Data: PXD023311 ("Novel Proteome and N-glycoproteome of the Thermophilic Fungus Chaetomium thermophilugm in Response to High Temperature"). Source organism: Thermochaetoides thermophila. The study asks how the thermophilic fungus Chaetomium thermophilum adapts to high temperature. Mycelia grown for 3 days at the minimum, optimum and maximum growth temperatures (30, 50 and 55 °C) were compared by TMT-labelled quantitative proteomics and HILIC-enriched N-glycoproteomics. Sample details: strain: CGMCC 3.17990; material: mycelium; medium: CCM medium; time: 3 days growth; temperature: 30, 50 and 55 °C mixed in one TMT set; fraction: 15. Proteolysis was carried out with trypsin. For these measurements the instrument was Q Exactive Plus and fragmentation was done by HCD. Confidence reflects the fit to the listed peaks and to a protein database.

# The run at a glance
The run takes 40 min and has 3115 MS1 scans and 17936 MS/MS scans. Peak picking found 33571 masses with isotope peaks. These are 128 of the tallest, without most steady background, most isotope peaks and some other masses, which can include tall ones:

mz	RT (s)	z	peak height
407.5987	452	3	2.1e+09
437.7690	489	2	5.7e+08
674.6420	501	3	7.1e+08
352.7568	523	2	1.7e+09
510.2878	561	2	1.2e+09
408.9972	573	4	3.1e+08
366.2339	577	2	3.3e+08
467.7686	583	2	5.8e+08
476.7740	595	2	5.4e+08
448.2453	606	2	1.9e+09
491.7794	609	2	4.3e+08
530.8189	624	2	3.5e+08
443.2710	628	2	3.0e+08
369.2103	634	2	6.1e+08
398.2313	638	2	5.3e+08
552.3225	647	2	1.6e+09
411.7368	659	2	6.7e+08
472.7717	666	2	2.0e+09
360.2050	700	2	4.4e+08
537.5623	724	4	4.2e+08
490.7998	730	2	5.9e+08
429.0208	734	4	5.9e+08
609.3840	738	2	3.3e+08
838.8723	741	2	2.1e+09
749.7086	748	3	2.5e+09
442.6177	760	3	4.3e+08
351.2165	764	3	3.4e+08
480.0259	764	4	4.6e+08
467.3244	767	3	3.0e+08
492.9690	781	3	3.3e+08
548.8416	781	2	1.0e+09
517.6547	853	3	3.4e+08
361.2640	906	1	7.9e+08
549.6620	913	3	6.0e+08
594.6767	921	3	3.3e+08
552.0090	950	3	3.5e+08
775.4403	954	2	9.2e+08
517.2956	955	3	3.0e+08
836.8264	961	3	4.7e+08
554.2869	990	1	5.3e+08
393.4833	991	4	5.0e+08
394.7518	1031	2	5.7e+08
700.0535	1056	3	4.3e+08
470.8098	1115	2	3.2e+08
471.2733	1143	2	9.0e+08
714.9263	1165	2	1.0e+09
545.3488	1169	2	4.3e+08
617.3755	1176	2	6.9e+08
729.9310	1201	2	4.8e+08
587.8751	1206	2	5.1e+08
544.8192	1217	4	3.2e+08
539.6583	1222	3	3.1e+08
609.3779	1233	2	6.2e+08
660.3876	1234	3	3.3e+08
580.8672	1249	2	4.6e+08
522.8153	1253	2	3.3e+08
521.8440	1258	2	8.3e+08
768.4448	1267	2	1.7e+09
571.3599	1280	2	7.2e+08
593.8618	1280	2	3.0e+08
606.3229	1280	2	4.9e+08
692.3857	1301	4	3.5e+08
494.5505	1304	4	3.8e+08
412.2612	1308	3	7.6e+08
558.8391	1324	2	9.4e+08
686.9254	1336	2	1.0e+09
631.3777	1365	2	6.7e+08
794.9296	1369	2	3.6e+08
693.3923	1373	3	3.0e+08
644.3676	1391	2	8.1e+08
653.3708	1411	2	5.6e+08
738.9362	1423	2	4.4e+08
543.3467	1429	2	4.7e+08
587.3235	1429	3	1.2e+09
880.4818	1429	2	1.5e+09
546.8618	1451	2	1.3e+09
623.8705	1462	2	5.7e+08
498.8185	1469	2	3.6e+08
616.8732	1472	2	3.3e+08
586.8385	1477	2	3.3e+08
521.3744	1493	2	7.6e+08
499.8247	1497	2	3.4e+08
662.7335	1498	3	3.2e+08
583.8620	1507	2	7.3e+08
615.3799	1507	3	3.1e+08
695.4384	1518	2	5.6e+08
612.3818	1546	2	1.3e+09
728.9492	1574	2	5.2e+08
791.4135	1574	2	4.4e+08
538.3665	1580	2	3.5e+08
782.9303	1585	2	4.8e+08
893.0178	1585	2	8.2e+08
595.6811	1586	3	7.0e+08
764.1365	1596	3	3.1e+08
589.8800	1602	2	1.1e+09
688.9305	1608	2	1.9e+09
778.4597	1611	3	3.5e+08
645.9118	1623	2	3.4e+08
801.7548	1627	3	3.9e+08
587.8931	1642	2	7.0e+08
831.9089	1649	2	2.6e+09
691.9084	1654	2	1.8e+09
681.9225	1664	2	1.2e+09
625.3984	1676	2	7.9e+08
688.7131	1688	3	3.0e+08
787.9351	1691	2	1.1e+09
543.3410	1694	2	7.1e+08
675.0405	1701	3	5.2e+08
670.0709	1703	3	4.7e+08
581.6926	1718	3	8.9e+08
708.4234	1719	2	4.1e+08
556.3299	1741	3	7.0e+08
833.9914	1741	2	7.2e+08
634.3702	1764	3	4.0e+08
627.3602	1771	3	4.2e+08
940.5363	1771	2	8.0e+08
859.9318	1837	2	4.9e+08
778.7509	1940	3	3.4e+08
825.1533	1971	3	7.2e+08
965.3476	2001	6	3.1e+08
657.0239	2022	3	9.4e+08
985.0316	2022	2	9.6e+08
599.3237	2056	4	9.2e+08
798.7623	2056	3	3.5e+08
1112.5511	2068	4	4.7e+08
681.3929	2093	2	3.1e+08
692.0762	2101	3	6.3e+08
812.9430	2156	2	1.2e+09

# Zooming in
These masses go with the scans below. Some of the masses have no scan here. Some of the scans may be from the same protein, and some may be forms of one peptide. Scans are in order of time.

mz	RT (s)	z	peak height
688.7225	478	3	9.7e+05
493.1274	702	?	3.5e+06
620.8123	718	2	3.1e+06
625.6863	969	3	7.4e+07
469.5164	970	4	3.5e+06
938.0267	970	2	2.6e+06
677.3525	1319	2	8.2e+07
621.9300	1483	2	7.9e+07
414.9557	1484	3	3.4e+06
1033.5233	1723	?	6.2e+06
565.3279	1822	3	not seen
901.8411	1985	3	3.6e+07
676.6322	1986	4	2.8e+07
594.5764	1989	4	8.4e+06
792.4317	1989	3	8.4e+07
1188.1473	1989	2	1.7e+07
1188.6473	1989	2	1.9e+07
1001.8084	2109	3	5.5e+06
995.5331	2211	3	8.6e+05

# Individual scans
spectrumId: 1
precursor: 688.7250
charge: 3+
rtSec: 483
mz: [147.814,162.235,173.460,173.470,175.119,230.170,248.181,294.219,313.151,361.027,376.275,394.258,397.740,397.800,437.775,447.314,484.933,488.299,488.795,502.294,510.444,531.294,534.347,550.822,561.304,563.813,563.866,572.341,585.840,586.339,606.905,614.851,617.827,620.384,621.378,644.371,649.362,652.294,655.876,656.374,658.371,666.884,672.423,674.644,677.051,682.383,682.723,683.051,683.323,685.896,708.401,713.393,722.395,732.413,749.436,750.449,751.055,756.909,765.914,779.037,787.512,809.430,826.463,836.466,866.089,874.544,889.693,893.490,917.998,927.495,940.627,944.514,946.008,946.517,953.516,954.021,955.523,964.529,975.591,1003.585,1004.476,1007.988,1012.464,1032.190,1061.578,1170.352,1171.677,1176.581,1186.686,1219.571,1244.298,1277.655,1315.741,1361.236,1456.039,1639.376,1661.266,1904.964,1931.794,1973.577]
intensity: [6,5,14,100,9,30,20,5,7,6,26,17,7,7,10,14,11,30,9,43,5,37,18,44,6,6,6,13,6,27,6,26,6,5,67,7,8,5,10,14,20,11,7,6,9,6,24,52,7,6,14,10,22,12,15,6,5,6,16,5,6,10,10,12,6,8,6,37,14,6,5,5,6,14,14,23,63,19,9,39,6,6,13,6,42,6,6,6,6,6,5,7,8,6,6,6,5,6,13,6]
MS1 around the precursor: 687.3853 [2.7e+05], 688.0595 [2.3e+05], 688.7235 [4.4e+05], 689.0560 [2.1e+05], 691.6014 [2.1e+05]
Ion assignments: 376.275 [y1 +K(tmt)] | 447.314 [y2 +A] | 534.347 [y3 +S] | 621.378 [y4 +S] | 749.436 [y5 +Q] | 836.466 [y6 +S] | 893.490 [y7 +G] | 964.529 [y8 +A] | 1061.578 [y9 +P] | 531.294 [y9(2+)] | 1277.655 [y11 +SE] | 294.219 [b1(2+) +(tmt)-K(tmt)] | 787.512 [b3 +AE] | 394.258 [b3(2+)] | 874.544 [b4 +S] | 437.775 [b4(2+)] | 1003.585 [b5 +E] | 502.294 [b5(2+)] | 550.822 [b6(2+) +P] | 1171.677 [b7 +A] | 586.339 [b7(2+)] | 614.851 [b8(2+) +G] | 1315.741 [b9 +S] | 658.371 [b9(2+)] | 722.395 [b10(2+) +Q] | 765.914 [b11(2+) +S] | 809.430 [b12(2+) +S] | 732.413 [y5-NH3] | 946.517 [y8-H2O] | 649.362 [b9-H2O(2+)] | 713.393 [b10-H2O(2+)] | 756.909 [b11-H2O(2+)] | 975.591 [a5] | 682.723 [precursor-H2O(3+)] | 683.051 [precursor-NH3(3+)] | 313.151 [internal PAGS] | 230.170 [intact tag]
Hits: {"(tmt)-K(tmt)AESEPAGSQSSAK(tmt)": 0.99}

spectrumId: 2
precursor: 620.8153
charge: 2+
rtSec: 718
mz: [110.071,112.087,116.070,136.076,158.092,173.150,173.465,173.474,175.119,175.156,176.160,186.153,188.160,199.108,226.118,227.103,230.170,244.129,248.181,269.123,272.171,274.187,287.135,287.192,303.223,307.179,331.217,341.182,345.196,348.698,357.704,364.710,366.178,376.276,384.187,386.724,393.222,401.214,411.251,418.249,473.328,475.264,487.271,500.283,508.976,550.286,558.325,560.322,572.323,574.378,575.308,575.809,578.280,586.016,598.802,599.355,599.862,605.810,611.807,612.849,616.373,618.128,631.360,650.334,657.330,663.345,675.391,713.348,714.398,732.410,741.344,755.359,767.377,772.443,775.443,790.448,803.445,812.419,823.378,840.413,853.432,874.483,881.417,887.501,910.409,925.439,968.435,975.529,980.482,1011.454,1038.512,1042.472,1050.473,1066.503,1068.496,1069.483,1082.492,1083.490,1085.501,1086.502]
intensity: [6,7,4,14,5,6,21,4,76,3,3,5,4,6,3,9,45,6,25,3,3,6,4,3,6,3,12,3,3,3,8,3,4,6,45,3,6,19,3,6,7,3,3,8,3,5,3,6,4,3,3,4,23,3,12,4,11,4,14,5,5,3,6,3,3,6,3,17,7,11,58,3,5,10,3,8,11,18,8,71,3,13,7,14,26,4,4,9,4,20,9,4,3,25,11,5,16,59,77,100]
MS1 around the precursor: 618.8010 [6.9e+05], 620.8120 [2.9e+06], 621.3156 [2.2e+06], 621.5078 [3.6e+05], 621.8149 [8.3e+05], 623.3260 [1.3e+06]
Ion assignments: 175.119 [y1 +R] | 401.214 [y3 +PE] | 500.283 [y4 +V] | 663.345 [y5 +Y] | 823.378 [y6 +C(cam)] | 910.409 [y7 +S] | 331.217 [b1 +(tmt)-T] | 418.249 [b2 +S] | 578.280 [b3 +C(cam)] | 741.344 [b4 +Y] | 840.413 [b5 +V] | 1066.503 [b7 +PE] | 158.092 [y1-NH3] | 287.135 [y2-NH3] | 384.187 [y3-NH3] | 303.223 [a1] | 550.286 [a3] | 713.348 [a4] | 812.419 [a5] | 1038.512 [a7] | 611.807 [precursor-H2O(2+)] | 112.087 [Imm-R-NH3] | 136.076 [Imm-Y] | 230.170 [intact tag]
Hits: {"(tmt)-TSC(cam)YVPER": 0.99}
Apparently also in the isolation window: (tmt)-SSSFENVSR, charge 2, m/z 621.32; its peaks: 475.264 [y4] | 767.377 [b5] | 881.417 [b6] | 925.439 [y8] | 980.482 [b7]

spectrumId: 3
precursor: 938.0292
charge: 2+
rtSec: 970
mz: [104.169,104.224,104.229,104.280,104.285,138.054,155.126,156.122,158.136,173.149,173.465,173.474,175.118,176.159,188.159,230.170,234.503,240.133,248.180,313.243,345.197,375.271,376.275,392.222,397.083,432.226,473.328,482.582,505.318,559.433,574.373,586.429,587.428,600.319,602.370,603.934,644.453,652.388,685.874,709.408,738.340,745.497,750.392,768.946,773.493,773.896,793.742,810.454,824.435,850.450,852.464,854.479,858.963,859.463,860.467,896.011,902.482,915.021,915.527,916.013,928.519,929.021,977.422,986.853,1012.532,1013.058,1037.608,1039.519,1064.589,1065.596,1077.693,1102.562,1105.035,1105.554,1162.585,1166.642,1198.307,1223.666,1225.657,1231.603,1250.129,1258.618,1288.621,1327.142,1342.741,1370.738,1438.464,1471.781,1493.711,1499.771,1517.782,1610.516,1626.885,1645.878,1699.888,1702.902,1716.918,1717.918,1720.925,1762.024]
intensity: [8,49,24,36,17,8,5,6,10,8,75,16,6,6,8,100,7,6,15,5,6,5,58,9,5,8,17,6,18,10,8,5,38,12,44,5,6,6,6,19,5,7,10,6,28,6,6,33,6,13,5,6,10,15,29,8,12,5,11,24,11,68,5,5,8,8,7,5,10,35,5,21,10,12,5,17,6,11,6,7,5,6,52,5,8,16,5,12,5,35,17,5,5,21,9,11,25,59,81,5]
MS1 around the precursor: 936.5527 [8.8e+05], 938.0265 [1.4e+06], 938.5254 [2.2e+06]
Ion assignments: 376.275 [y1 +K(tmt)] | 505.318 [y2 +E] | 652.388 [y3 +F] | 709.408 [y4 +G] | 810.454 [y5 +T] | 1102.562 [y7 +YE] | 1231.603 [y8 +E] | 1288.621 [y9 +G] | 587.428 [b1 +(tmt)-K(tmt)] | 644.453 [b2 +G] | 773.493 [b3 +E] | 1065.596 [b5 +YE] | 1166.642 [b6 +T] | 1223.666 [b7 +G] | 1370.738 [b8 +F] | 685.874 [b8(2+)] | 1499.771 [b9 +E] | 750.392 [b9(2+)] | 559.433 [a1] | 745.497 [a3] | 1037.608 [a5] | 1342.741 [a8] | 1471.781 [a9] | 929.021 [precursor-H2O(2+)] | 230.170 [intact tag]
Hits: {"(tmt)-K(tmt)GEYETGFEK(tmt)": 0.99}

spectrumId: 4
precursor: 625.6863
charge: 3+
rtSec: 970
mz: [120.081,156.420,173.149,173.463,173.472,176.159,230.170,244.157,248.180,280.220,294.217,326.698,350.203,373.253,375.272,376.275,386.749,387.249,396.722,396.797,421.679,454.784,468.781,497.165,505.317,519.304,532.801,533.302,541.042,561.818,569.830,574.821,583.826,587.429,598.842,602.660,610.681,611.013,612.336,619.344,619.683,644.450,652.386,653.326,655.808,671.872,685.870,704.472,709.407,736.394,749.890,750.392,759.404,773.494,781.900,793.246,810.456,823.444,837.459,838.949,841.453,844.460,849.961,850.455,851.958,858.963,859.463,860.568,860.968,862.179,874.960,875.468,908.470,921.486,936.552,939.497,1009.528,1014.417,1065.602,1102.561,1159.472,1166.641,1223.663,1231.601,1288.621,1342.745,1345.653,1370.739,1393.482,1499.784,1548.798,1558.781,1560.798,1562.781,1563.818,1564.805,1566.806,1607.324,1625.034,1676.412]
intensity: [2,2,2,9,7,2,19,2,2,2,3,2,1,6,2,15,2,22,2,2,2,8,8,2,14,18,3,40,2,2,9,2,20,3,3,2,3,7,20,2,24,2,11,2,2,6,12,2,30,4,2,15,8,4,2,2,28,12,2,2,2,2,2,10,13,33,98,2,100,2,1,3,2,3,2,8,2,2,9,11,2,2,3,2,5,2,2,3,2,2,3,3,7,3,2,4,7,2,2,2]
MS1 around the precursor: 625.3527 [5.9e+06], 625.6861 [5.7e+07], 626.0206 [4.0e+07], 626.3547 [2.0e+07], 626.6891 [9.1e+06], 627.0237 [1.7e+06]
The same neutral mass as scan 3, at another charge and at about the same time. The peaks in common include that scan's y1, y2, y3, y4, y5, y7, y8 and y9.
Ion assignments: 376.275 [y1 +K(tmt)] | 505.317 [y2 +E] | 652.386 [y3 +F] | 326.698 [y3(2+)] | 709.407 [y4 +G] | 810.456 [y5 +T] | 939.497 [y6 +E] | 1102.561 [y7 +Y] | 1231.601 [y8 +E] | 1288.621 [y9 +G] | 587.429 [b1 +(tmt)-K(tmt)] | 294.217 [b1(2+)] | 644.450 [b2 +G] | 773.494 [b3 +E] | 387.249 [b3(2+)] | 936.552 [b4 +Y] | 468.781 [b4(2+)] | 1065.602 [b5 +E] | 533.302 [b5(2+)] | 1166.641 [b6 +T] | 583.826 [b6(2+)] | 1223.663 [b7 +G] | 612.336 [b7(2+)] | 1370.739 [b8 +F] | 685.870 [b8(2+)] | 1499.784 [b9 +E] | 750.392 [b9(2+)] | 244.157 [y2-H2O(2+)] | 396.722 [y5-H2O(2+)] | 921.486 [y6-H2O] | 574.821 [b6-H2O(2+)] | 1342.745 [a8] | 619.683 [precursor-H2O(3+)] | 120.081 [Imm-F] | 230.170 [intact tag]
Hits: {"(tmt)-K(tmt)GEYETGFEK(tmt)": 0.99}

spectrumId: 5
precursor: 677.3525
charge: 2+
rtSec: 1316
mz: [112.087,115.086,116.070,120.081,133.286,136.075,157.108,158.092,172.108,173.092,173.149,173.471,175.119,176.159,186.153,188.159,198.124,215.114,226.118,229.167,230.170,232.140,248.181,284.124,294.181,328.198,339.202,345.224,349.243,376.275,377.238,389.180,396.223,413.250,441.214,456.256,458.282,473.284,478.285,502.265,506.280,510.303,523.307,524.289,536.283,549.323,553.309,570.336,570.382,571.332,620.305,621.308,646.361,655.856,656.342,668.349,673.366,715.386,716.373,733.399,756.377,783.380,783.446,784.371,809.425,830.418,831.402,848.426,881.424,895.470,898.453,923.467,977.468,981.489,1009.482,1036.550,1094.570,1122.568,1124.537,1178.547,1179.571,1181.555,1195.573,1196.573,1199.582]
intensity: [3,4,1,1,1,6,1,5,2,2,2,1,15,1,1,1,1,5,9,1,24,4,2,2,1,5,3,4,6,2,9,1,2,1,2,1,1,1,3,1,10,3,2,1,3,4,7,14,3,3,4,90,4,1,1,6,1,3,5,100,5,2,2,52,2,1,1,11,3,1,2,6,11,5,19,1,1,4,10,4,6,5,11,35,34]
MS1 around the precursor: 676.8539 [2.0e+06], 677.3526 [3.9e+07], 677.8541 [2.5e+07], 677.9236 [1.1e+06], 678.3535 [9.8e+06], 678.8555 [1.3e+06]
Ion assignments: 175.119 [y1 +R] | 232.140 [y2 +G] | 345.224 [y3 +L] | 473.284 [y4 +Q] | 570.336 [y5 +P] | 733.399 [y6 +Y] | 848.426 [y7 +D] | 977.468 [y8 +E] | 377.238 [b1 +(tmt)-F] | 506.280 [b2 +E] | 621.308 [b3 +D] | 784.371 [b4 +Y] | 881.424 [b5 +P] | 1009.482 [b6 +Q] | 1122.568 [b7 +L] | 157.108 [y1-H2O] | 158.092 [y1-NH3] | 215.114 [y2-NH3] | 328.198 [y3-NH3] | 456.256 [y4-NH3] | 553.309 [y5-NH3] | 716.373 [y6-NH3] | 830.418 [y7-H2O] | 831.402 [y7-NH3] | 349.243 [a1] | 478.285 [a2] | 756.377 [a4] | 981.489 [a6] | 1094.570 [a7] | 668.349 [precursor-H2O(2+)] | 198.124 [internal PQ-CO] | 226.118 [internal PQ] | 339.202 [internal PQL] | 389.180 [internal YPQ] | 396.223 [internal PQLG] | 502.265 [internal YPQL] | 112.087 [Imm-R-NH3] | 120.081 [Imm-F] | 136.075 [Imm-Y] | 230.170 [intact tag]
Hits: {"(tmt)-FEDYPQLGR": 0.99}

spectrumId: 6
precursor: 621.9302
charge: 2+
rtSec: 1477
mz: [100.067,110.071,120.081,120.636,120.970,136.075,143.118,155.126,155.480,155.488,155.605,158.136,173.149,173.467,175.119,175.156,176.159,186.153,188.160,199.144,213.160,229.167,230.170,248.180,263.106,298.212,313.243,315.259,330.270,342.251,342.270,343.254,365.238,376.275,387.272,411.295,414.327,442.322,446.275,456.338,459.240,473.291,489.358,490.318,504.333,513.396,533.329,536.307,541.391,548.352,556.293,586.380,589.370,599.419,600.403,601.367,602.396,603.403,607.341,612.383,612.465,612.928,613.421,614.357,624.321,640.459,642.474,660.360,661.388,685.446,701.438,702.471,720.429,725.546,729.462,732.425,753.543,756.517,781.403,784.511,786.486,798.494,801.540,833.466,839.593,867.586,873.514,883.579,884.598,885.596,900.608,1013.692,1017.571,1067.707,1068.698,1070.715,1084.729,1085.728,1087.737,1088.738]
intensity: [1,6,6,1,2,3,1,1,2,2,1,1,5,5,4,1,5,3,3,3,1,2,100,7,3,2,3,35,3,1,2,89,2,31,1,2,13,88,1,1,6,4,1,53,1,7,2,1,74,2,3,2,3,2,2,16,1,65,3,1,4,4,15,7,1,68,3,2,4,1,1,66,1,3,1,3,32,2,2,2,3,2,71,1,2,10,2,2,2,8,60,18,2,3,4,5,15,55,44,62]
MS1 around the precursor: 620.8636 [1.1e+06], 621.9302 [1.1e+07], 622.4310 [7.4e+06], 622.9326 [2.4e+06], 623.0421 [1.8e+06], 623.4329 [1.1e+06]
Ion assignments: 376.275 [y1 +K(tmt)] | 490.318 [y2 +N] | 603.403 [y3 +I] | 702.471 [y4 +V] | 801.540 [y5 +V] | 900.608 [y6 +V] | 343.254 [b1 +(tmt)-L] | 442.322 [b2 +V] | 541.391 [b3 +V] | 640.459 [b4 +V] | 753.543 [b5 +I] | 867.586 [b6 +N] | 473.291 [y2-NH3] | 586.380 [y3-NH3] | 685.446 [y4-NH3] | 784.511 [y5-NH3] | 883.579 [y6-NH3] | 315.259 [a1] | 414.327 [a2] | 513.396 [a3] | 612.465 [a4] | 725.546 [a5] | 839.593 [a6] | 612.928 [precursor-H2O(2+)] | 613.421 [precursor-NH3(2+)] | 199.144 [internal VV] | 213.160 [internal VI] | 298.212 [internal VVV] | 411.295 [internal VVVI] | 230.170 [intact tag]
Hits: {"(tmt)-LVVVINK(tmt)": 0.99}

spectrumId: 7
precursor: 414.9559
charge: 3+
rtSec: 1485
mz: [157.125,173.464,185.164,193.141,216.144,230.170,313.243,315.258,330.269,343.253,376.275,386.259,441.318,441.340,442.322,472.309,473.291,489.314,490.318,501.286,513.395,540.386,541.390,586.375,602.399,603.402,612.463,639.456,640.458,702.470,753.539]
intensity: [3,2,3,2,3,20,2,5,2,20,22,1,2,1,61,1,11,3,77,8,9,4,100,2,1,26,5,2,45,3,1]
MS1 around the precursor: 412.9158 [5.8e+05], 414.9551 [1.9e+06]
The same neutral mass as scan 6, in a different charge state and at about the same time. The peaks in common include scan 6's b2, b3, b4, b5, y1, y2, y3 and y4.
Ion assignments: 376.275 [y1 +K(tmt)] | 490.318 [y2 +N] | 603.402 [y3 +I] | 702.470 [y4 +V] | 343.253 [b1 +(tmt)-L] | 442.322 [b2 +V] | 541.390 [b3 +V] | 640.458 [b4 +V] | 753.539 [b5 +I] | 472.309 [y2-H2O] | 473.291 [y2-NH3] | 586.375 [y3-NH3] | 315.258 [a1] | 513.395 [a3] | 612.463 [a4] | 230.170 [intact tag]
Hits: {"(tmt)-LVVVINK(tmt)": 0.99}

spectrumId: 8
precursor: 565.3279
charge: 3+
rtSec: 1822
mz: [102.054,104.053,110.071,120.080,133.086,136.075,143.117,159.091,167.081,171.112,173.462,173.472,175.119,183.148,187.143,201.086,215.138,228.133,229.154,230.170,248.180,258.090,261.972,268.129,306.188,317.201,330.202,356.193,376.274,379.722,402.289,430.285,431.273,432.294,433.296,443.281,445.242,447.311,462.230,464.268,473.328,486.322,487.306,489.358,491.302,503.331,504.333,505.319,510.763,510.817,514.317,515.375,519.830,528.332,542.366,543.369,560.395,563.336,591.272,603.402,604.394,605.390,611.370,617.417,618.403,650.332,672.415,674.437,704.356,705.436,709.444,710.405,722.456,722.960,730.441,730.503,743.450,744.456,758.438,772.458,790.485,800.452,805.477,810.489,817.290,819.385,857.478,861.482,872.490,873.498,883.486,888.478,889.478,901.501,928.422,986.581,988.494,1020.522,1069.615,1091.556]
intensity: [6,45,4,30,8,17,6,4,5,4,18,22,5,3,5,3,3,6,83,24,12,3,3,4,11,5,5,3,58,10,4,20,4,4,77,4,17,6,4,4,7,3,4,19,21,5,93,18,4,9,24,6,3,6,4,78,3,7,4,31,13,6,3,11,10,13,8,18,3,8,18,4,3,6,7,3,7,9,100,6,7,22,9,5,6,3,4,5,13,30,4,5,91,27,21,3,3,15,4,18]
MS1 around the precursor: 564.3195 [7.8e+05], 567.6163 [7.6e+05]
Ion assignments: 376.274 [y1 +K(tmt)] | 433.296 [y2 +G] | 504.333 [y3 +A] | 603.402 [y4 +V] | 674.437 [y5 +A] | 805.477 [y6 +M] | 443.281 [b2 +(tmt)-VN] | 514.317 [b3 +A] | 611.370 [b4 +P] | 758.438 [b5 +F] | 889.478 [b6 +M] | 1020.522 [b7 +M] | 1091.556 [b8 +A] | 487.306 [y3-NH3] | 486.322 [a3] | 730.441 [a5] | 861.482 [a6] | 143.117 [internal AV-CO] | 171.112 [internal AV] | 228.133 [internal VAG] | 104.053 [Imm-M] | 120.080 [Imm-F] | 230.170 [intact tag]
Hits: {"(tmt)-VNAPFMMAVAGK(tmt)": 0.90}

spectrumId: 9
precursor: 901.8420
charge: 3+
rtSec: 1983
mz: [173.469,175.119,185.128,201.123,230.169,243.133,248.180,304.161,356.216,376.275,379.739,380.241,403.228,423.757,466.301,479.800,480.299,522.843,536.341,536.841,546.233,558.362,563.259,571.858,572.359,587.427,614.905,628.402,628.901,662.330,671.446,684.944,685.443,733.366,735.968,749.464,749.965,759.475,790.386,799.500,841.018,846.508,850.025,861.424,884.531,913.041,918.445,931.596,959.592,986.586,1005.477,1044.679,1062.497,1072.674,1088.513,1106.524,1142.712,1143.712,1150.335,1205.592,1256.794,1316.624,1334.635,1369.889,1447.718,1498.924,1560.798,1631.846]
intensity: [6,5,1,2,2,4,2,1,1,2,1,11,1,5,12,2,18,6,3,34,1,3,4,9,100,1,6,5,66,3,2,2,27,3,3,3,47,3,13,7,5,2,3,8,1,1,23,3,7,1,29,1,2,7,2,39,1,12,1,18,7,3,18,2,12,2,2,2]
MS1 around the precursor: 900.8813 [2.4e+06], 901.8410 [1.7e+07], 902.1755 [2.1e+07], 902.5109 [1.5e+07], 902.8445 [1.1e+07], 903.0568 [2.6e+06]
Ion assignments: 175.119 [y1 +R] | 304.161 [y2 +E] | 403.228 [y3 +V] | 563.259 [y4 +C(cam)] | 662.330 [y5 +V] | 733.366 [y6 +A] | 790.386 [y7 +G] | 861.424 [y8 +A] | 918.445 [y9 +G] | 1005.477 [y10 +S] | 1106.524 [y11 +T] | 1205.592 [y12 +V] | 1334.635 [y13 +E] | 1447.718 [y14 +L] | 1560.798 [y15 +I] | 1631.846 [y16 +A] | 587.427 [b1 +(tmt)-K(tmt)] | 759.475 [b3 +GD] | 380.241 [b3(2+)] | 846.508 [b4 +S] | 423.757 [b4(2+)] | 959.592 [b5 +I] | 480.299 [b5(2+)] | 1072.674 [b6 +I] | 536.841 [b6(2+)] | 1143.712 [b7 +A] | 572.359 [b7(2+)] | 1256.794 [b8 +I] | 628.901 [b8(2+)] | 1369.889 [b9 +L] | 685.443 [b9(2+)] | 1498.924 [b10 +E] | 749.965 [b10(2+)] | 799.500 [b11(2+) +V] | 850.025 [b12(2+) +T] | 546.233 [y4-NH3] | 1088.513 [y11-H2O] | 1316.624 [y13-H2O] | 841.018 [b12-H2O(2+)] | 884.531 [b13-H2O(2+)] | 913.041 [b14-H2O(2+)] | 931.596 [a5] | 1044.679 [a6] | 185.128 [internal IA] | 201.123 [internal SI] | 243.133 [internal LE] | 356.216 [internal ILE] | 230.169 [intact tag]
Hits: {"(tmt)-K(tmt)GDSIIAILEVTSGAGAVC(cam)VER": 0.99}

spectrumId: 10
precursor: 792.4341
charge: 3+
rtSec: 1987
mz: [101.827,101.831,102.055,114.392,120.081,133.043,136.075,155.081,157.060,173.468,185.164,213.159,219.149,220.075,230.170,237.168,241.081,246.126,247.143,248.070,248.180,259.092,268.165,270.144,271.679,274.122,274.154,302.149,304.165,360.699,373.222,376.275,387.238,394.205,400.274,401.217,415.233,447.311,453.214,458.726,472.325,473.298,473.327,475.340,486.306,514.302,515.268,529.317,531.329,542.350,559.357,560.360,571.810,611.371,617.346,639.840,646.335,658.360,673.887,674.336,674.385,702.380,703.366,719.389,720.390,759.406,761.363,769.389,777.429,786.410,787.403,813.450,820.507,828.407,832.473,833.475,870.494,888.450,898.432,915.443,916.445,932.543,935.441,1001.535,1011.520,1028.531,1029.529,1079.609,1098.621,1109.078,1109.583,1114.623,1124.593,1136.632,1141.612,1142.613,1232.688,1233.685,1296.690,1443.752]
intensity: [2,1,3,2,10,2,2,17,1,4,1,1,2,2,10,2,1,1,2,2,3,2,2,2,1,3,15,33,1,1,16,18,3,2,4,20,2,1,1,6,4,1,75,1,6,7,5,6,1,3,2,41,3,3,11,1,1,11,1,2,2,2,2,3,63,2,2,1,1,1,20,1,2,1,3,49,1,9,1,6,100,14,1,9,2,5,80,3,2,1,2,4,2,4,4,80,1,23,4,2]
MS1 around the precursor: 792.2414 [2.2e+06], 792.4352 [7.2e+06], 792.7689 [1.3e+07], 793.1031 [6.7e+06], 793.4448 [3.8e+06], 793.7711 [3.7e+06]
Ion assignments: 376.275 [y1 +K(tmt)] | 473.327 [y2 +P] | 237.168 [y2(2+)] | 560.360 [y3 +S] | 720.390 [y4 +C(cam)] | 360.699 [y4(2+)] | 833.475 [y5 +L] | 932.543 [y6 +V] | 1079.609 [y7 +F] | 1136.632 [y8 +G] | 1233.685 [y9 +P] | 617.346 [y9(2+)] | 673.887 [y10(2+) +L] | 400.274 [b2 +(tmt)-GI] | 529.317 [b3 +E] | 658.360 [b4 +E] | 787.403 [b5 +E] | 916.445 [b6 +E] | 1029.529 [b7 +I] | 1142.613 [b8 +L] | 1296.690 [b10 +PG] | 1443.752 [b11 +F] | 542.350 [y3-H2O] | 271.679 [y3-H2O(2+)] | 702.380 [y4-H2O] | 703.366 [y4-NH3] | 769.389 [b5-H2O] | 898.432 [b6-H2O] | 1011.520 [b7-H2O] | 1124.593 [b8-H2O] | 759.406 [a5] | 888.450 [a6] | 1001.535 [a7] | 1114.623 [a8] | 155.081 [internal PG] | 185.164 [internal VL-CO] | 213.159 [internal VL] | 219.149 [internal FV-CO] | 220.075 [internal C(cam)S-CO] | 241.081 [internal EE-H2O] | 246.126 [internal LC(cam)-CO] | 247.143 [internal FV] | 248.070 [internal C(cam)S] | 259.092 [internal EE] | 268.165 [internal LPG] | 274.122 [internal LC(cam)] | 302.149 [internal PGF] | 304.165 [internal GFV] | 401.217 [internal PGFV] | 415.233 [internal LPGF] | 514.302 [internal PGFVL] | 674.336 [internal PGFVLC(cam)] | 102.055 [Imm-E] | 120.081 [Imm-F] | 133.043 [Imm-C(cam)] | 230.170 [intact tag] | 674.385 [y10(2+) iso1]
Hits: {"(tmt)-GIEEEEILPGFVLC(cam)SPK(tmt)": 0.99}

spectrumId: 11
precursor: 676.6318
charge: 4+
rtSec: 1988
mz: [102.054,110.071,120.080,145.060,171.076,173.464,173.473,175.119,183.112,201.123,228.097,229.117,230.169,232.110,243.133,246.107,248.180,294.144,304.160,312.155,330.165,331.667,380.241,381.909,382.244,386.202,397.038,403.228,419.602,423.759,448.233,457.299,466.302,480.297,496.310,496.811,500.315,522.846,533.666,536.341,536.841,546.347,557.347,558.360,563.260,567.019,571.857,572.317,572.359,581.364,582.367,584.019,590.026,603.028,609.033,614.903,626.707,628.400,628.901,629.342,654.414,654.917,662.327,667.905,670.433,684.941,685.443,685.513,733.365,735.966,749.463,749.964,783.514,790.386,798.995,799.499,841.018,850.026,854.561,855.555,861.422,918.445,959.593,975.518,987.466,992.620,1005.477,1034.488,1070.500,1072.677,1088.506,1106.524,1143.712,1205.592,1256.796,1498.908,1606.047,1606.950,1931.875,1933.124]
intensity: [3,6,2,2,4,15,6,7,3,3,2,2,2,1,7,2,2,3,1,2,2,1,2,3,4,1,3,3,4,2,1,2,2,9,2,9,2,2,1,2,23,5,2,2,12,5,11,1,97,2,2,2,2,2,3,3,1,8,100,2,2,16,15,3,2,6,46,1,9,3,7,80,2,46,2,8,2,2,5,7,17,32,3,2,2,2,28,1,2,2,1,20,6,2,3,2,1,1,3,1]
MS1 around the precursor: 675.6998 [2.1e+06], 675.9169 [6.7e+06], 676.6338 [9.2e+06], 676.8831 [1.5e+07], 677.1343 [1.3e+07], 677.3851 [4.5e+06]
Same neutral mass as scan 9, in a different charge state and at about the same time. The peaks in common include that scan's y5, y6, y7, y8, y9, y10, y11 and y12.
Ion assignments: 175.119 [y1 +R] | 304.160 [y2 +E] | 403.228 [y3 +V] | 563.260 [y4 +C(cam)] | 662.327 [y5 +V] | 331.667 [y5(2+)] | 733.365 [y6 +A] | 790.386 [y7 +G] | 861.422 [y8 +A] | 918.445 [y9 +G] | 1005.477 [y10 +S] | 1106.524 [y11 +T] | 1205.592 [y12 +V] | 380.241 [b3(2+) +(tmt)-K(tmt)GD] | 423.759 [b4(2+) +S] | 959.593 [b5 +I] | 480.297 [b5(2+)] | 1072.677 [b6 +I] | 536.841 [b6(2+)] | 1143.712 [b7 +A] | 572.359 [b7(2+)] | 1256.796 [b8 +I] | 628.901 [b8(2+)] | 685.443 [b9(2+) +L] | 1498.908 [b10 +E] | 749.964 [b10(2+)] | 799.499 [b11(2+) +V] | 850.026 [b12(2+) +T] | 386.202 [y3-NH3] | 987.466 [y10-H2O] | 1088.506 [y11-H2O] | 841.018 [b12-H2O(2+)] | 145.060 [internal SG] | 183.112 [internal SI-H2O] | 201.123 [internal SI] | 228.097 [internal TSG-H2O] | 229.117 [internal EV] | 243.133 [internal LE] | 246.107 [internal TSG] | 312.155 [internal EVT-H2O] | 330.165 [internal EVT] | 102.054 [Imm-E] | 230.169 [intact tag]
Hits: {"(tmt)-K(tmt)GDSIIAILEVTSGAGAVC(cam)VER": 0.99}

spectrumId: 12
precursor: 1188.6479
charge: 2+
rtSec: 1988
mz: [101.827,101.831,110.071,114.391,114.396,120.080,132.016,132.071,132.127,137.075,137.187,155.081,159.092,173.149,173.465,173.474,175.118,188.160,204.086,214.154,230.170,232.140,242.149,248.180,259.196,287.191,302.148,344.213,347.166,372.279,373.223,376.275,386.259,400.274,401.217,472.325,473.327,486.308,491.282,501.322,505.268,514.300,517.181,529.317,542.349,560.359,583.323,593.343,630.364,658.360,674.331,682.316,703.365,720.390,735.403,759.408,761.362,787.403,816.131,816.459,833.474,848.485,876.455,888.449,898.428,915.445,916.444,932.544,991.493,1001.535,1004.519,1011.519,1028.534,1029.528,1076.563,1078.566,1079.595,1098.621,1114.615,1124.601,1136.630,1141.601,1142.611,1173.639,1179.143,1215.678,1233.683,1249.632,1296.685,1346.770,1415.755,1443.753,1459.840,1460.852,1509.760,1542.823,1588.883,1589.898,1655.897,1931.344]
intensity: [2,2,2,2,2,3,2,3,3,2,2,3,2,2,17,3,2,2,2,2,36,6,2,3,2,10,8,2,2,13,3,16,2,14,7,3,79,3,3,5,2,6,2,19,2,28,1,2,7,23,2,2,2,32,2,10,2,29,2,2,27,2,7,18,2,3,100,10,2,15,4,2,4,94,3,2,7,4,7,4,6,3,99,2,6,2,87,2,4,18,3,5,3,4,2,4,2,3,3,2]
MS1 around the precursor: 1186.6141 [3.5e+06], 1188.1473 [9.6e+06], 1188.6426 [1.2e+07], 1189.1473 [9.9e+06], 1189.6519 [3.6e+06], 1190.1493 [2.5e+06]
Ion assignments: 376.275 [y1 +K(tmt)] | 473.327 [y2 +P] | 560.359 [y3 +S] | 720.390 [y4 +C(cam)] | 833.474 [y5 +L] | 932.544 [y6 +V] | 1136.630 [y8 +GF] | 1233.683 [y9 +P] | 1346.770 [y10 +L] | 1459.840 [y11 +I] | 1588.883 [y12 +E] | 287.191 [b1 +(tmt)-G] | 400.274 [b2 +I] | 529.317 [b3 +E] | 658.360 [b4 +E] | 787.403 [b5 +E] | 916.444 [b6 +E] | 1029.528 [b7 +I] | 1142.611 [b8 +L] | 1296.685 [b10 +PG] | 1443.753 [b11 +F] | 1542.823 [b12 +V] | 1655.897 [b13 +L] | 542.349 [y3-H2O] | 703.365 [y4-NH3] | 1215.678 [y9-H2O] | 898.428 [b6-H2O] | 1011.519 [b7-H2O] | 1124.601 [b8-H2O] | 259.196 [a1] | 372.279 [a2] | 501.322 [a3] | 630.364 [a4] | 759.408 [a5] | 888.449 [a6] | 1001.535 [a7] | 1114.615 [a8] | 1415.755 [a11] | 1179.143 [precursor-H2O(2+)] | 155.081 [internal PG] | 302.148 [internal PGF] | 401.217 [internal PGFV] | 514.300 [internal PGFVL] | 674.331 [internal PGFVLC(cam)] | 120.080 [Imm-F] | 230.170 [intact tag] | 1460.852 [y11 iso1] | 1589.898 [y12 iso1]
Hits: {"(tmt)-GIEEEEILPGFVLC(cam)SPK(tmt) with an M+1 precursor": 0.99}

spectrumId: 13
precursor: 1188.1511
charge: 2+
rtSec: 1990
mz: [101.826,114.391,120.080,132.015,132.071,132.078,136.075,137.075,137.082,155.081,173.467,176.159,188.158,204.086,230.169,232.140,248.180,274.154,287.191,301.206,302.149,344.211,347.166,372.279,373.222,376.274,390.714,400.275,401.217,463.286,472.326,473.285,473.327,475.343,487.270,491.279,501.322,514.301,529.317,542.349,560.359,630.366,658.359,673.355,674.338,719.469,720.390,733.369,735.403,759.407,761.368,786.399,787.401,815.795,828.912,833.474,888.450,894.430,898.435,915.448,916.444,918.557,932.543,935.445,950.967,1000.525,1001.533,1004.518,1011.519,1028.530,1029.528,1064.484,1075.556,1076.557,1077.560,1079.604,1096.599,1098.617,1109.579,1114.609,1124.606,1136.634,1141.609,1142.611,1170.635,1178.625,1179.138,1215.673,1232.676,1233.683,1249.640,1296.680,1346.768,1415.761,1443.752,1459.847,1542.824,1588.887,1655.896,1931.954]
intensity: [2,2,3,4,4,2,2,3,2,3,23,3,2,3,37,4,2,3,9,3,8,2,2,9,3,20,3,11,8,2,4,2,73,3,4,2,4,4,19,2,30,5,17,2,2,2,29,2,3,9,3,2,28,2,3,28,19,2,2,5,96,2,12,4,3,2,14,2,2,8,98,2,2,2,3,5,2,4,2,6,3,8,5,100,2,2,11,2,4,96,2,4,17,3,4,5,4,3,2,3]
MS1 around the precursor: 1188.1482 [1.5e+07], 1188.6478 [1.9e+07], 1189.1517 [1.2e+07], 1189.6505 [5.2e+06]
The same neutral mass as scan 10, at another charge and at about the same time. Shared peaks include scan 10's y2, y3, y4, y5, y6, y7, y8 and y9.
Ion assignments: 376.274 [y1 +K(tmt)] | 473.327 [y2 +P] | 560.359 [y3 +S] | 720.390 [y4 +C(cam)] | 833.474 [y5 +L] | 932.543 [y6 +V] | 1079.604 [y7 +F] | 1136.634 [y8 +G] | 1233.683 [y9 +P] | 1346.768 [y10 +L] | 1459.847 [y11 +I] | 1588.887 [y12 +E] | 287.191 [b1 +(tmt)-G] | 400.275 [b2 +I] | 529.317 [b3 +E] | 658.359 [b4 +E] | 787.401 [b5 +E] | 916.444 [b6 +E] | 1029.528 [b7 +I] | 1142.611 [b8 +L] | 1296.680 [b10 +PG] | 1443.752 [b11 +F] | 1542.824 [b12 +V] | 1655.896 [b13 +L] | 542.349 [y3-H2O] | 1215.673 [y9-H2O] | 898.435 [b6-H2O] | 1011.519 [b7-H2O] | 1124.606 [b8-H2O] | 372.279 [a2] | 501.322 [a3] | 630.366 [a4] | 759.407 [a5] | 888.450 [a6] | 1001.533 [a7] | 1415.761 [a11] | 1179.138 [precursor-H2O(2+)] | 155.081 [internal PG] | 302.149 [internal PGF] | 401.217 [internal PGFV] | 514.301 [internal PGFVL] | 120.080 [Imm-F] | 230.169 [intact tag]
Hits: {"(tmt)-GIEEEEILPGFVLC(cam)SPK(tmt)": 0.99}

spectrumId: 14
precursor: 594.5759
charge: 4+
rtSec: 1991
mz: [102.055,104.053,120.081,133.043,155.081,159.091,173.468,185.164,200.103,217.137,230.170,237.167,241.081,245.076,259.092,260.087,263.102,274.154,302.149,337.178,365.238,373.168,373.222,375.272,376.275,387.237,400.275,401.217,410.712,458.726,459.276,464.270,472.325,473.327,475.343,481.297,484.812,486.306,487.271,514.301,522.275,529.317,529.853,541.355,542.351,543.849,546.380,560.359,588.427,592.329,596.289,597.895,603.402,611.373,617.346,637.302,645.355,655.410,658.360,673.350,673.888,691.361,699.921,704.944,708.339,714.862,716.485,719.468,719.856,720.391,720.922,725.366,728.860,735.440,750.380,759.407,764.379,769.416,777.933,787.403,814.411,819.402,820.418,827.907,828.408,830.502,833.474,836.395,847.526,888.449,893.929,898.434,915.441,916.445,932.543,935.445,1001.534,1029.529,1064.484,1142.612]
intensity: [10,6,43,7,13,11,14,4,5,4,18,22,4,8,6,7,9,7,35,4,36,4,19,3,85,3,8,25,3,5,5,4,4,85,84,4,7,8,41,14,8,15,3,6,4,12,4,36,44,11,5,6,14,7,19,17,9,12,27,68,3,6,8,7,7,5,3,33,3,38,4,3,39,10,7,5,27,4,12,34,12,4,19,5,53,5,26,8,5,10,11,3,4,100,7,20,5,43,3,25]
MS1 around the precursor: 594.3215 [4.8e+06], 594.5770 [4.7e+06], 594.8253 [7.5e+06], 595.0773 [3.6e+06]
Same neutral mass as scan 10, at another charge and at about the same time. Recurring here: scan 10's y2, y2(2+), y3, y4, y5, y6, y9(2+) and y10(2+).
Ion assignments: 376.275 [y1 +K(tmt)] | 473.327 [y2 +P] | 237.167 [y2(2+)] | 560.359 [y3 +S] | 720.391 [y4 +C(cam)] | 833.474 [y5 +L] | 932.543 [y6 +V] | 617.346 [y9(2+) +PGF] | 673.888 [y10(2+) +L] | 400.275 [b2 +(tmt)-GI] | 529.317 [b3 +E] | 658.360 [b4 +E] | 787.403 [b5 +E] | 916.445 [b6 +E] | 1029.529 [b7 +I] | 1142.612 [b8 +L] | 542.351 [y3-H2O] | 898.434 [b6-H2O] | 759.407 [a5] | 888.449 [a6] | 1001.534 [a7] | 302.149 [internal PGF] | 401.217 [internal PGFV] | 514.301 [internal PGFVL] | 102.055 [Imm-E] | 120.081 [Imm-F] | 133.043 [Imm-C(cam)] | 230.170 [intact tag]
Hits: {"(tmt)-GIEEEEILPGFVLC(cam)SPK(tmt)": 0.99}

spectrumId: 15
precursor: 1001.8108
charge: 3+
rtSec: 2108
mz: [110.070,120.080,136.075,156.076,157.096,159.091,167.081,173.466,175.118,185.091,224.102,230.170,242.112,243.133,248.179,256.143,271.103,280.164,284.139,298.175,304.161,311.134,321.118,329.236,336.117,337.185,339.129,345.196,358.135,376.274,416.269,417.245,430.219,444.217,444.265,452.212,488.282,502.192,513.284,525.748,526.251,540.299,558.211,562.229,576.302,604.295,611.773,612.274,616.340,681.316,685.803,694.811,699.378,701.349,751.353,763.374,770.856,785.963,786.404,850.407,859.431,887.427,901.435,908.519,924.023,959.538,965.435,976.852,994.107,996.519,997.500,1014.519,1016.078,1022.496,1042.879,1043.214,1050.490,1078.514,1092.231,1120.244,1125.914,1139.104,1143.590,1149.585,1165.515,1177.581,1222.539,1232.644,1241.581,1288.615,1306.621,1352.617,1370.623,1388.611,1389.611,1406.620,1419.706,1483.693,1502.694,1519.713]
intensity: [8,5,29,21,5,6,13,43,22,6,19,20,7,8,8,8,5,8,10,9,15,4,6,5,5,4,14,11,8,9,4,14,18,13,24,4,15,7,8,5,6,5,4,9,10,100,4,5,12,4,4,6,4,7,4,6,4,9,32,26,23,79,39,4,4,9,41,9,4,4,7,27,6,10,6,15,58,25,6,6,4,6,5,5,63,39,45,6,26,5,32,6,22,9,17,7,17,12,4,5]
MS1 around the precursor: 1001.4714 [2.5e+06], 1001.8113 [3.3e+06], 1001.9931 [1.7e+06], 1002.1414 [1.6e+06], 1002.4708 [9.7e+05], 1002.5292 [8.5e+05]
Ion assignments: 175.118 [y1 +R] | 304.161 [y2 +E] | 417.245 [y3 +L] | 488.282 [y4 +A] | 616.340 [y5 +Q] | 763.374 [y6 +M(ox)] | 850.407 [y7 +S] | 965.435 [y8 +D] | 1078.514 [y9 +L] | 1241.581 [y10 +Y] | 1370.623 [y11 +E] | 345.196 [b1 +(tmt)-D] | 444.265 [b2 +V] | 604.295 [b3 +C(cam)] | 701.349 [b4 +P] | 887.427 [b5 +W] | 1050.490 [b6 +Y] | 1165.515 [b7 +D] | 1222.539 [b8 +G] | 1406.620 [b10 +PS] | 1519.713 [b11 +L] | 699.378 [y6-CH4SO] | 786.404 [y7-CH4SO] | 901.435 [y8-CH4SO] | 1014.519 [y9-CH4SO] | 1177.581 [y10-CH4SO] | 1306.621 [y11-CH4SO] | 1352.617 [y11-H2O] | 1419.706 [y12-CH4SO] | 1388.611 [b10-H2O] | 416.269 [a2] | 576.302 [a3] | 859.431 [a5] | 1022.496 [a6] | 157.096 [internal PS-CO] | 167.081 [internal PS-H2O] | 185.091 [internal PS] | 224.102 [internal GPS-H2O] | 242.112 [internal GPS] | 243.133 [internal LE] | 256.143 [internal PW-CO] | 280.164 [internal PSL-H2O] | 284.139 [internal PW] | 298.175 [internal PSL] | 336.117 [internal YDG] | 540.299 [internal PSLLE] | 562.229 [internal PWYD] | 136.075 [Imm-Y] | 159.091 [Imm-W] | 230.170 [intact tag] | 1389.611 [b10-H2O iso1]
Hits: {"(tmt)-DVC(cam)PWYDGPSLLEYLDSM(ox)QALER with an M+1 precursor": 0.99}

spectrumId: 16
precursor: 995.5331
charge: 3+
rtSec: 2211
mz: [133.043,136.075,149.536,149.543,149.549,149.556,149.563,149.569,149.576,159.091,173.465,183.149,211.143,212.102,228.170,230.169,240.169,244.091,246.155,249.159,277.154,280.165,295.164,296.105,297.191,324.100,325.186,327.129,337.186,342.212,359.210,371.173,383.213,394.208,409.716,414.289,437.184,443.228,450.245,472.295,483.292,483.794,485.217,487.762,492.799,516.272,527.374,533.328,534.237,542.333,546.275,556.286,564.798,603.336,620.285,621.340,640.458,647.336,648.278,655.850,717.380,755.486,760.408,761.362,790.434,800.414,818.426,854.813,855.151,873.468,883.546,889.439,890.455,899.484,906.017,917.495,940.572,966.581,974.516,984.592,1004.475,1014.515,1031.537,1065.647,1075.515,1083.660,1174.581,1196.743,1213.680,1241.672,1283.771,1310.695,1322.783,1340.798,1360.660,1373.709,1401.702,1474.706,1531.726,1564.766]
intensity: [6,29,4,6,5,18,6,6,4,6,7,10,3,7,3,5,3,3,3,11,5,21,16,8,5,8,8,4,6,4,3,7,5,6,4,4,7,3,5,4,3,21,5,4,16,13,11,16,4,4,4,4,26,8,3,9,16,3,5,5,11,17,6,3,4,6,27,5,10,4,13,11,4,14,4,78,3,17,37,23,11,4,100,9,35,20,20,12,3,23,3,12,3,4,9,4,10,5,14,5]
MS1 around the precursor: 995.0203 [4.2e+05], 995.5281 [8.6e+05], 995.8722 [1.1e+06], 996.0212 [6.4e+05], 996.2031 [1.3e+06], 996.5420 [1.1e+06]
Ion assignments: 246.155 [y2 +AR] | 383.213 [y3 +H] | 546.275 [y4 +Y] | 760.408 [y6 +TL] | 1004.475 [y8 +DE] | 1075.515 [y9 +A] | 1174.581 [y10 +V] | 1360.660 [y11 +W] | 1474.706 [y12 +N] | 1531.726 [y13 +G] | 414.289 [b2 +(tmt)-AL] | 527.374 [b3 +L] | 640.458 [b4 +L] | 755.486 [b5 +D] | 883.546 [b6 +Q] | 984.592 [b7 +T] | 1083.660 [b8 +V] | 1196.743 [b9 +I] | 1283.771 [b10 +S] | 1340.798 [b11 +G] | 966.581 [b7-H2O] | 1065.647 [b8-H2O] | 1322.783 [b11-H2O] | 136.075 [Imm-Y] | 159.091 [Imm-W] | 230.169 [intact tag]
Hits: {"(tmt)-ALLLDQTVISGIGNWVADETLYHAR": 0.90}

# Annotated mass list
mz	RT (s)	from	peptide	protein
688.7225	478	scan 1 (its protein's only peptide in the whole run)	(tmt)-K(tmt)AESEPAGSQSSAK(tmt)	Uncharacterized protein (G0SFN5) (rests on one peptide)
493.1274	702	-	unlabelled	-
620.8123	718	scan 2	(tmt)-TSC(cam)YVPER	DNA-(Apurinic or apyrimidinic site) lyase-like protein (G0S8Y8)
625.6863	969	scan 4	(tmt)-K(tmt)GEYETGFEK(tmt)	Elongation factor 1-alpha (G0SAK6)
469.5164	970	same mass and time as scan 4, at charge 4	(tmt)-K(tmt)GEYETGFEK(tmt)	Elongation factor 1-alpha (G0SAK6)
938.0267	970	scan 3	(tmt)-K(tmt)GEYETGFEK(tmt)	Elongation factor 1-alpha (G0SAK6)
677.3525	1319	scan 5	(tmt)-FEDYPQLGR	Elongation factor 1-alpha (G0SAK6)
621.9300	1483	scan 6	(tmt)-LVVVINK(tmt)	Elongation factor 1-alpha (G0SAK6)
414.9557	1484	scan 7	(tmt)-LVVVINK(tmt)	Elongation factor 1-alpha (G0SAK6)
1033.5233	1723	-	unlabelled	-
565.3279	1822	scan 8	(tmt)-VNAPFMMAVAGK(tmt)	Elongation factor 1-alpha (G0SAK6)
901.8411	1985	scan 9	(tmt)-K(tmt)GDSIIAILEVTSGAGAVC(cam)VER	Elongation factor 1-alpha (G0SAK6)
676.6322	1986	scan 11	(tmt)-K(tmt)GDSIIAILEVTSGAGAVC(cam)VER	Elongation factor 1-alpha (G0SAK6)
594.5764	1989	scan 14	(tmt)-GIEEEEILPGFVLC(cam)SPK(tmt)	Elongation factor 1-alpha (G0SAK6)
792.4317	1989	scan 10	(tmt)-GIEEEEILPGFVLC(cam)SPK(tmt)	Elongation factor 1-alpha (G0SAK6)
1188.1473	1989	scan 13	(tmt)-GIEEEEILPGFVLC(cam)SPK(tmt)	Elongation factor 1-alpha (G0SAK6)
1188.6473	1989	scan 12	(tmt)-GIEEEEILPGFVLC(cam)SPK(tmt) with an M+1 precursor	Elongation factor 1-alpha (G0SAK6)
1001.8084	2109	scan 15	(tmt)-DVC(cam)PWYDGPSLLEYLDSM(ox)QALER with an M+1 precursor	Elongation factor 1-alpha (G0SAK6)
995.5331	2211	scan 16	(tmt)-ALLLDQTVISGIGNWVADETLYHAR	DNA-(Apurinic or apyrimidinic site) lyase-like protein (G0S8Y8)

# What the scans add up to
- Scans 2 and 16: 2 peptides of DNA-(Apurinic or apyrimidinic site) lyase-like protein (CTHT_0043920, G0S8Y8, Chaetomium thermophilum). These scans cover residues 123-147 and 222-229 of its 373 residues.
- Scans 3, 4, 5, 6, 7, 8, 9, 10, 11, 12, 13, 14 and 15: 7 peptides of Elongation factor 1-alpha (CTHT_0042620, G0SAK6, Chaetomium thermophilum). These scans cover residues 402-411, 430-436, 491-513, 515-526, 586-602 and 667-697 of its 718 residues.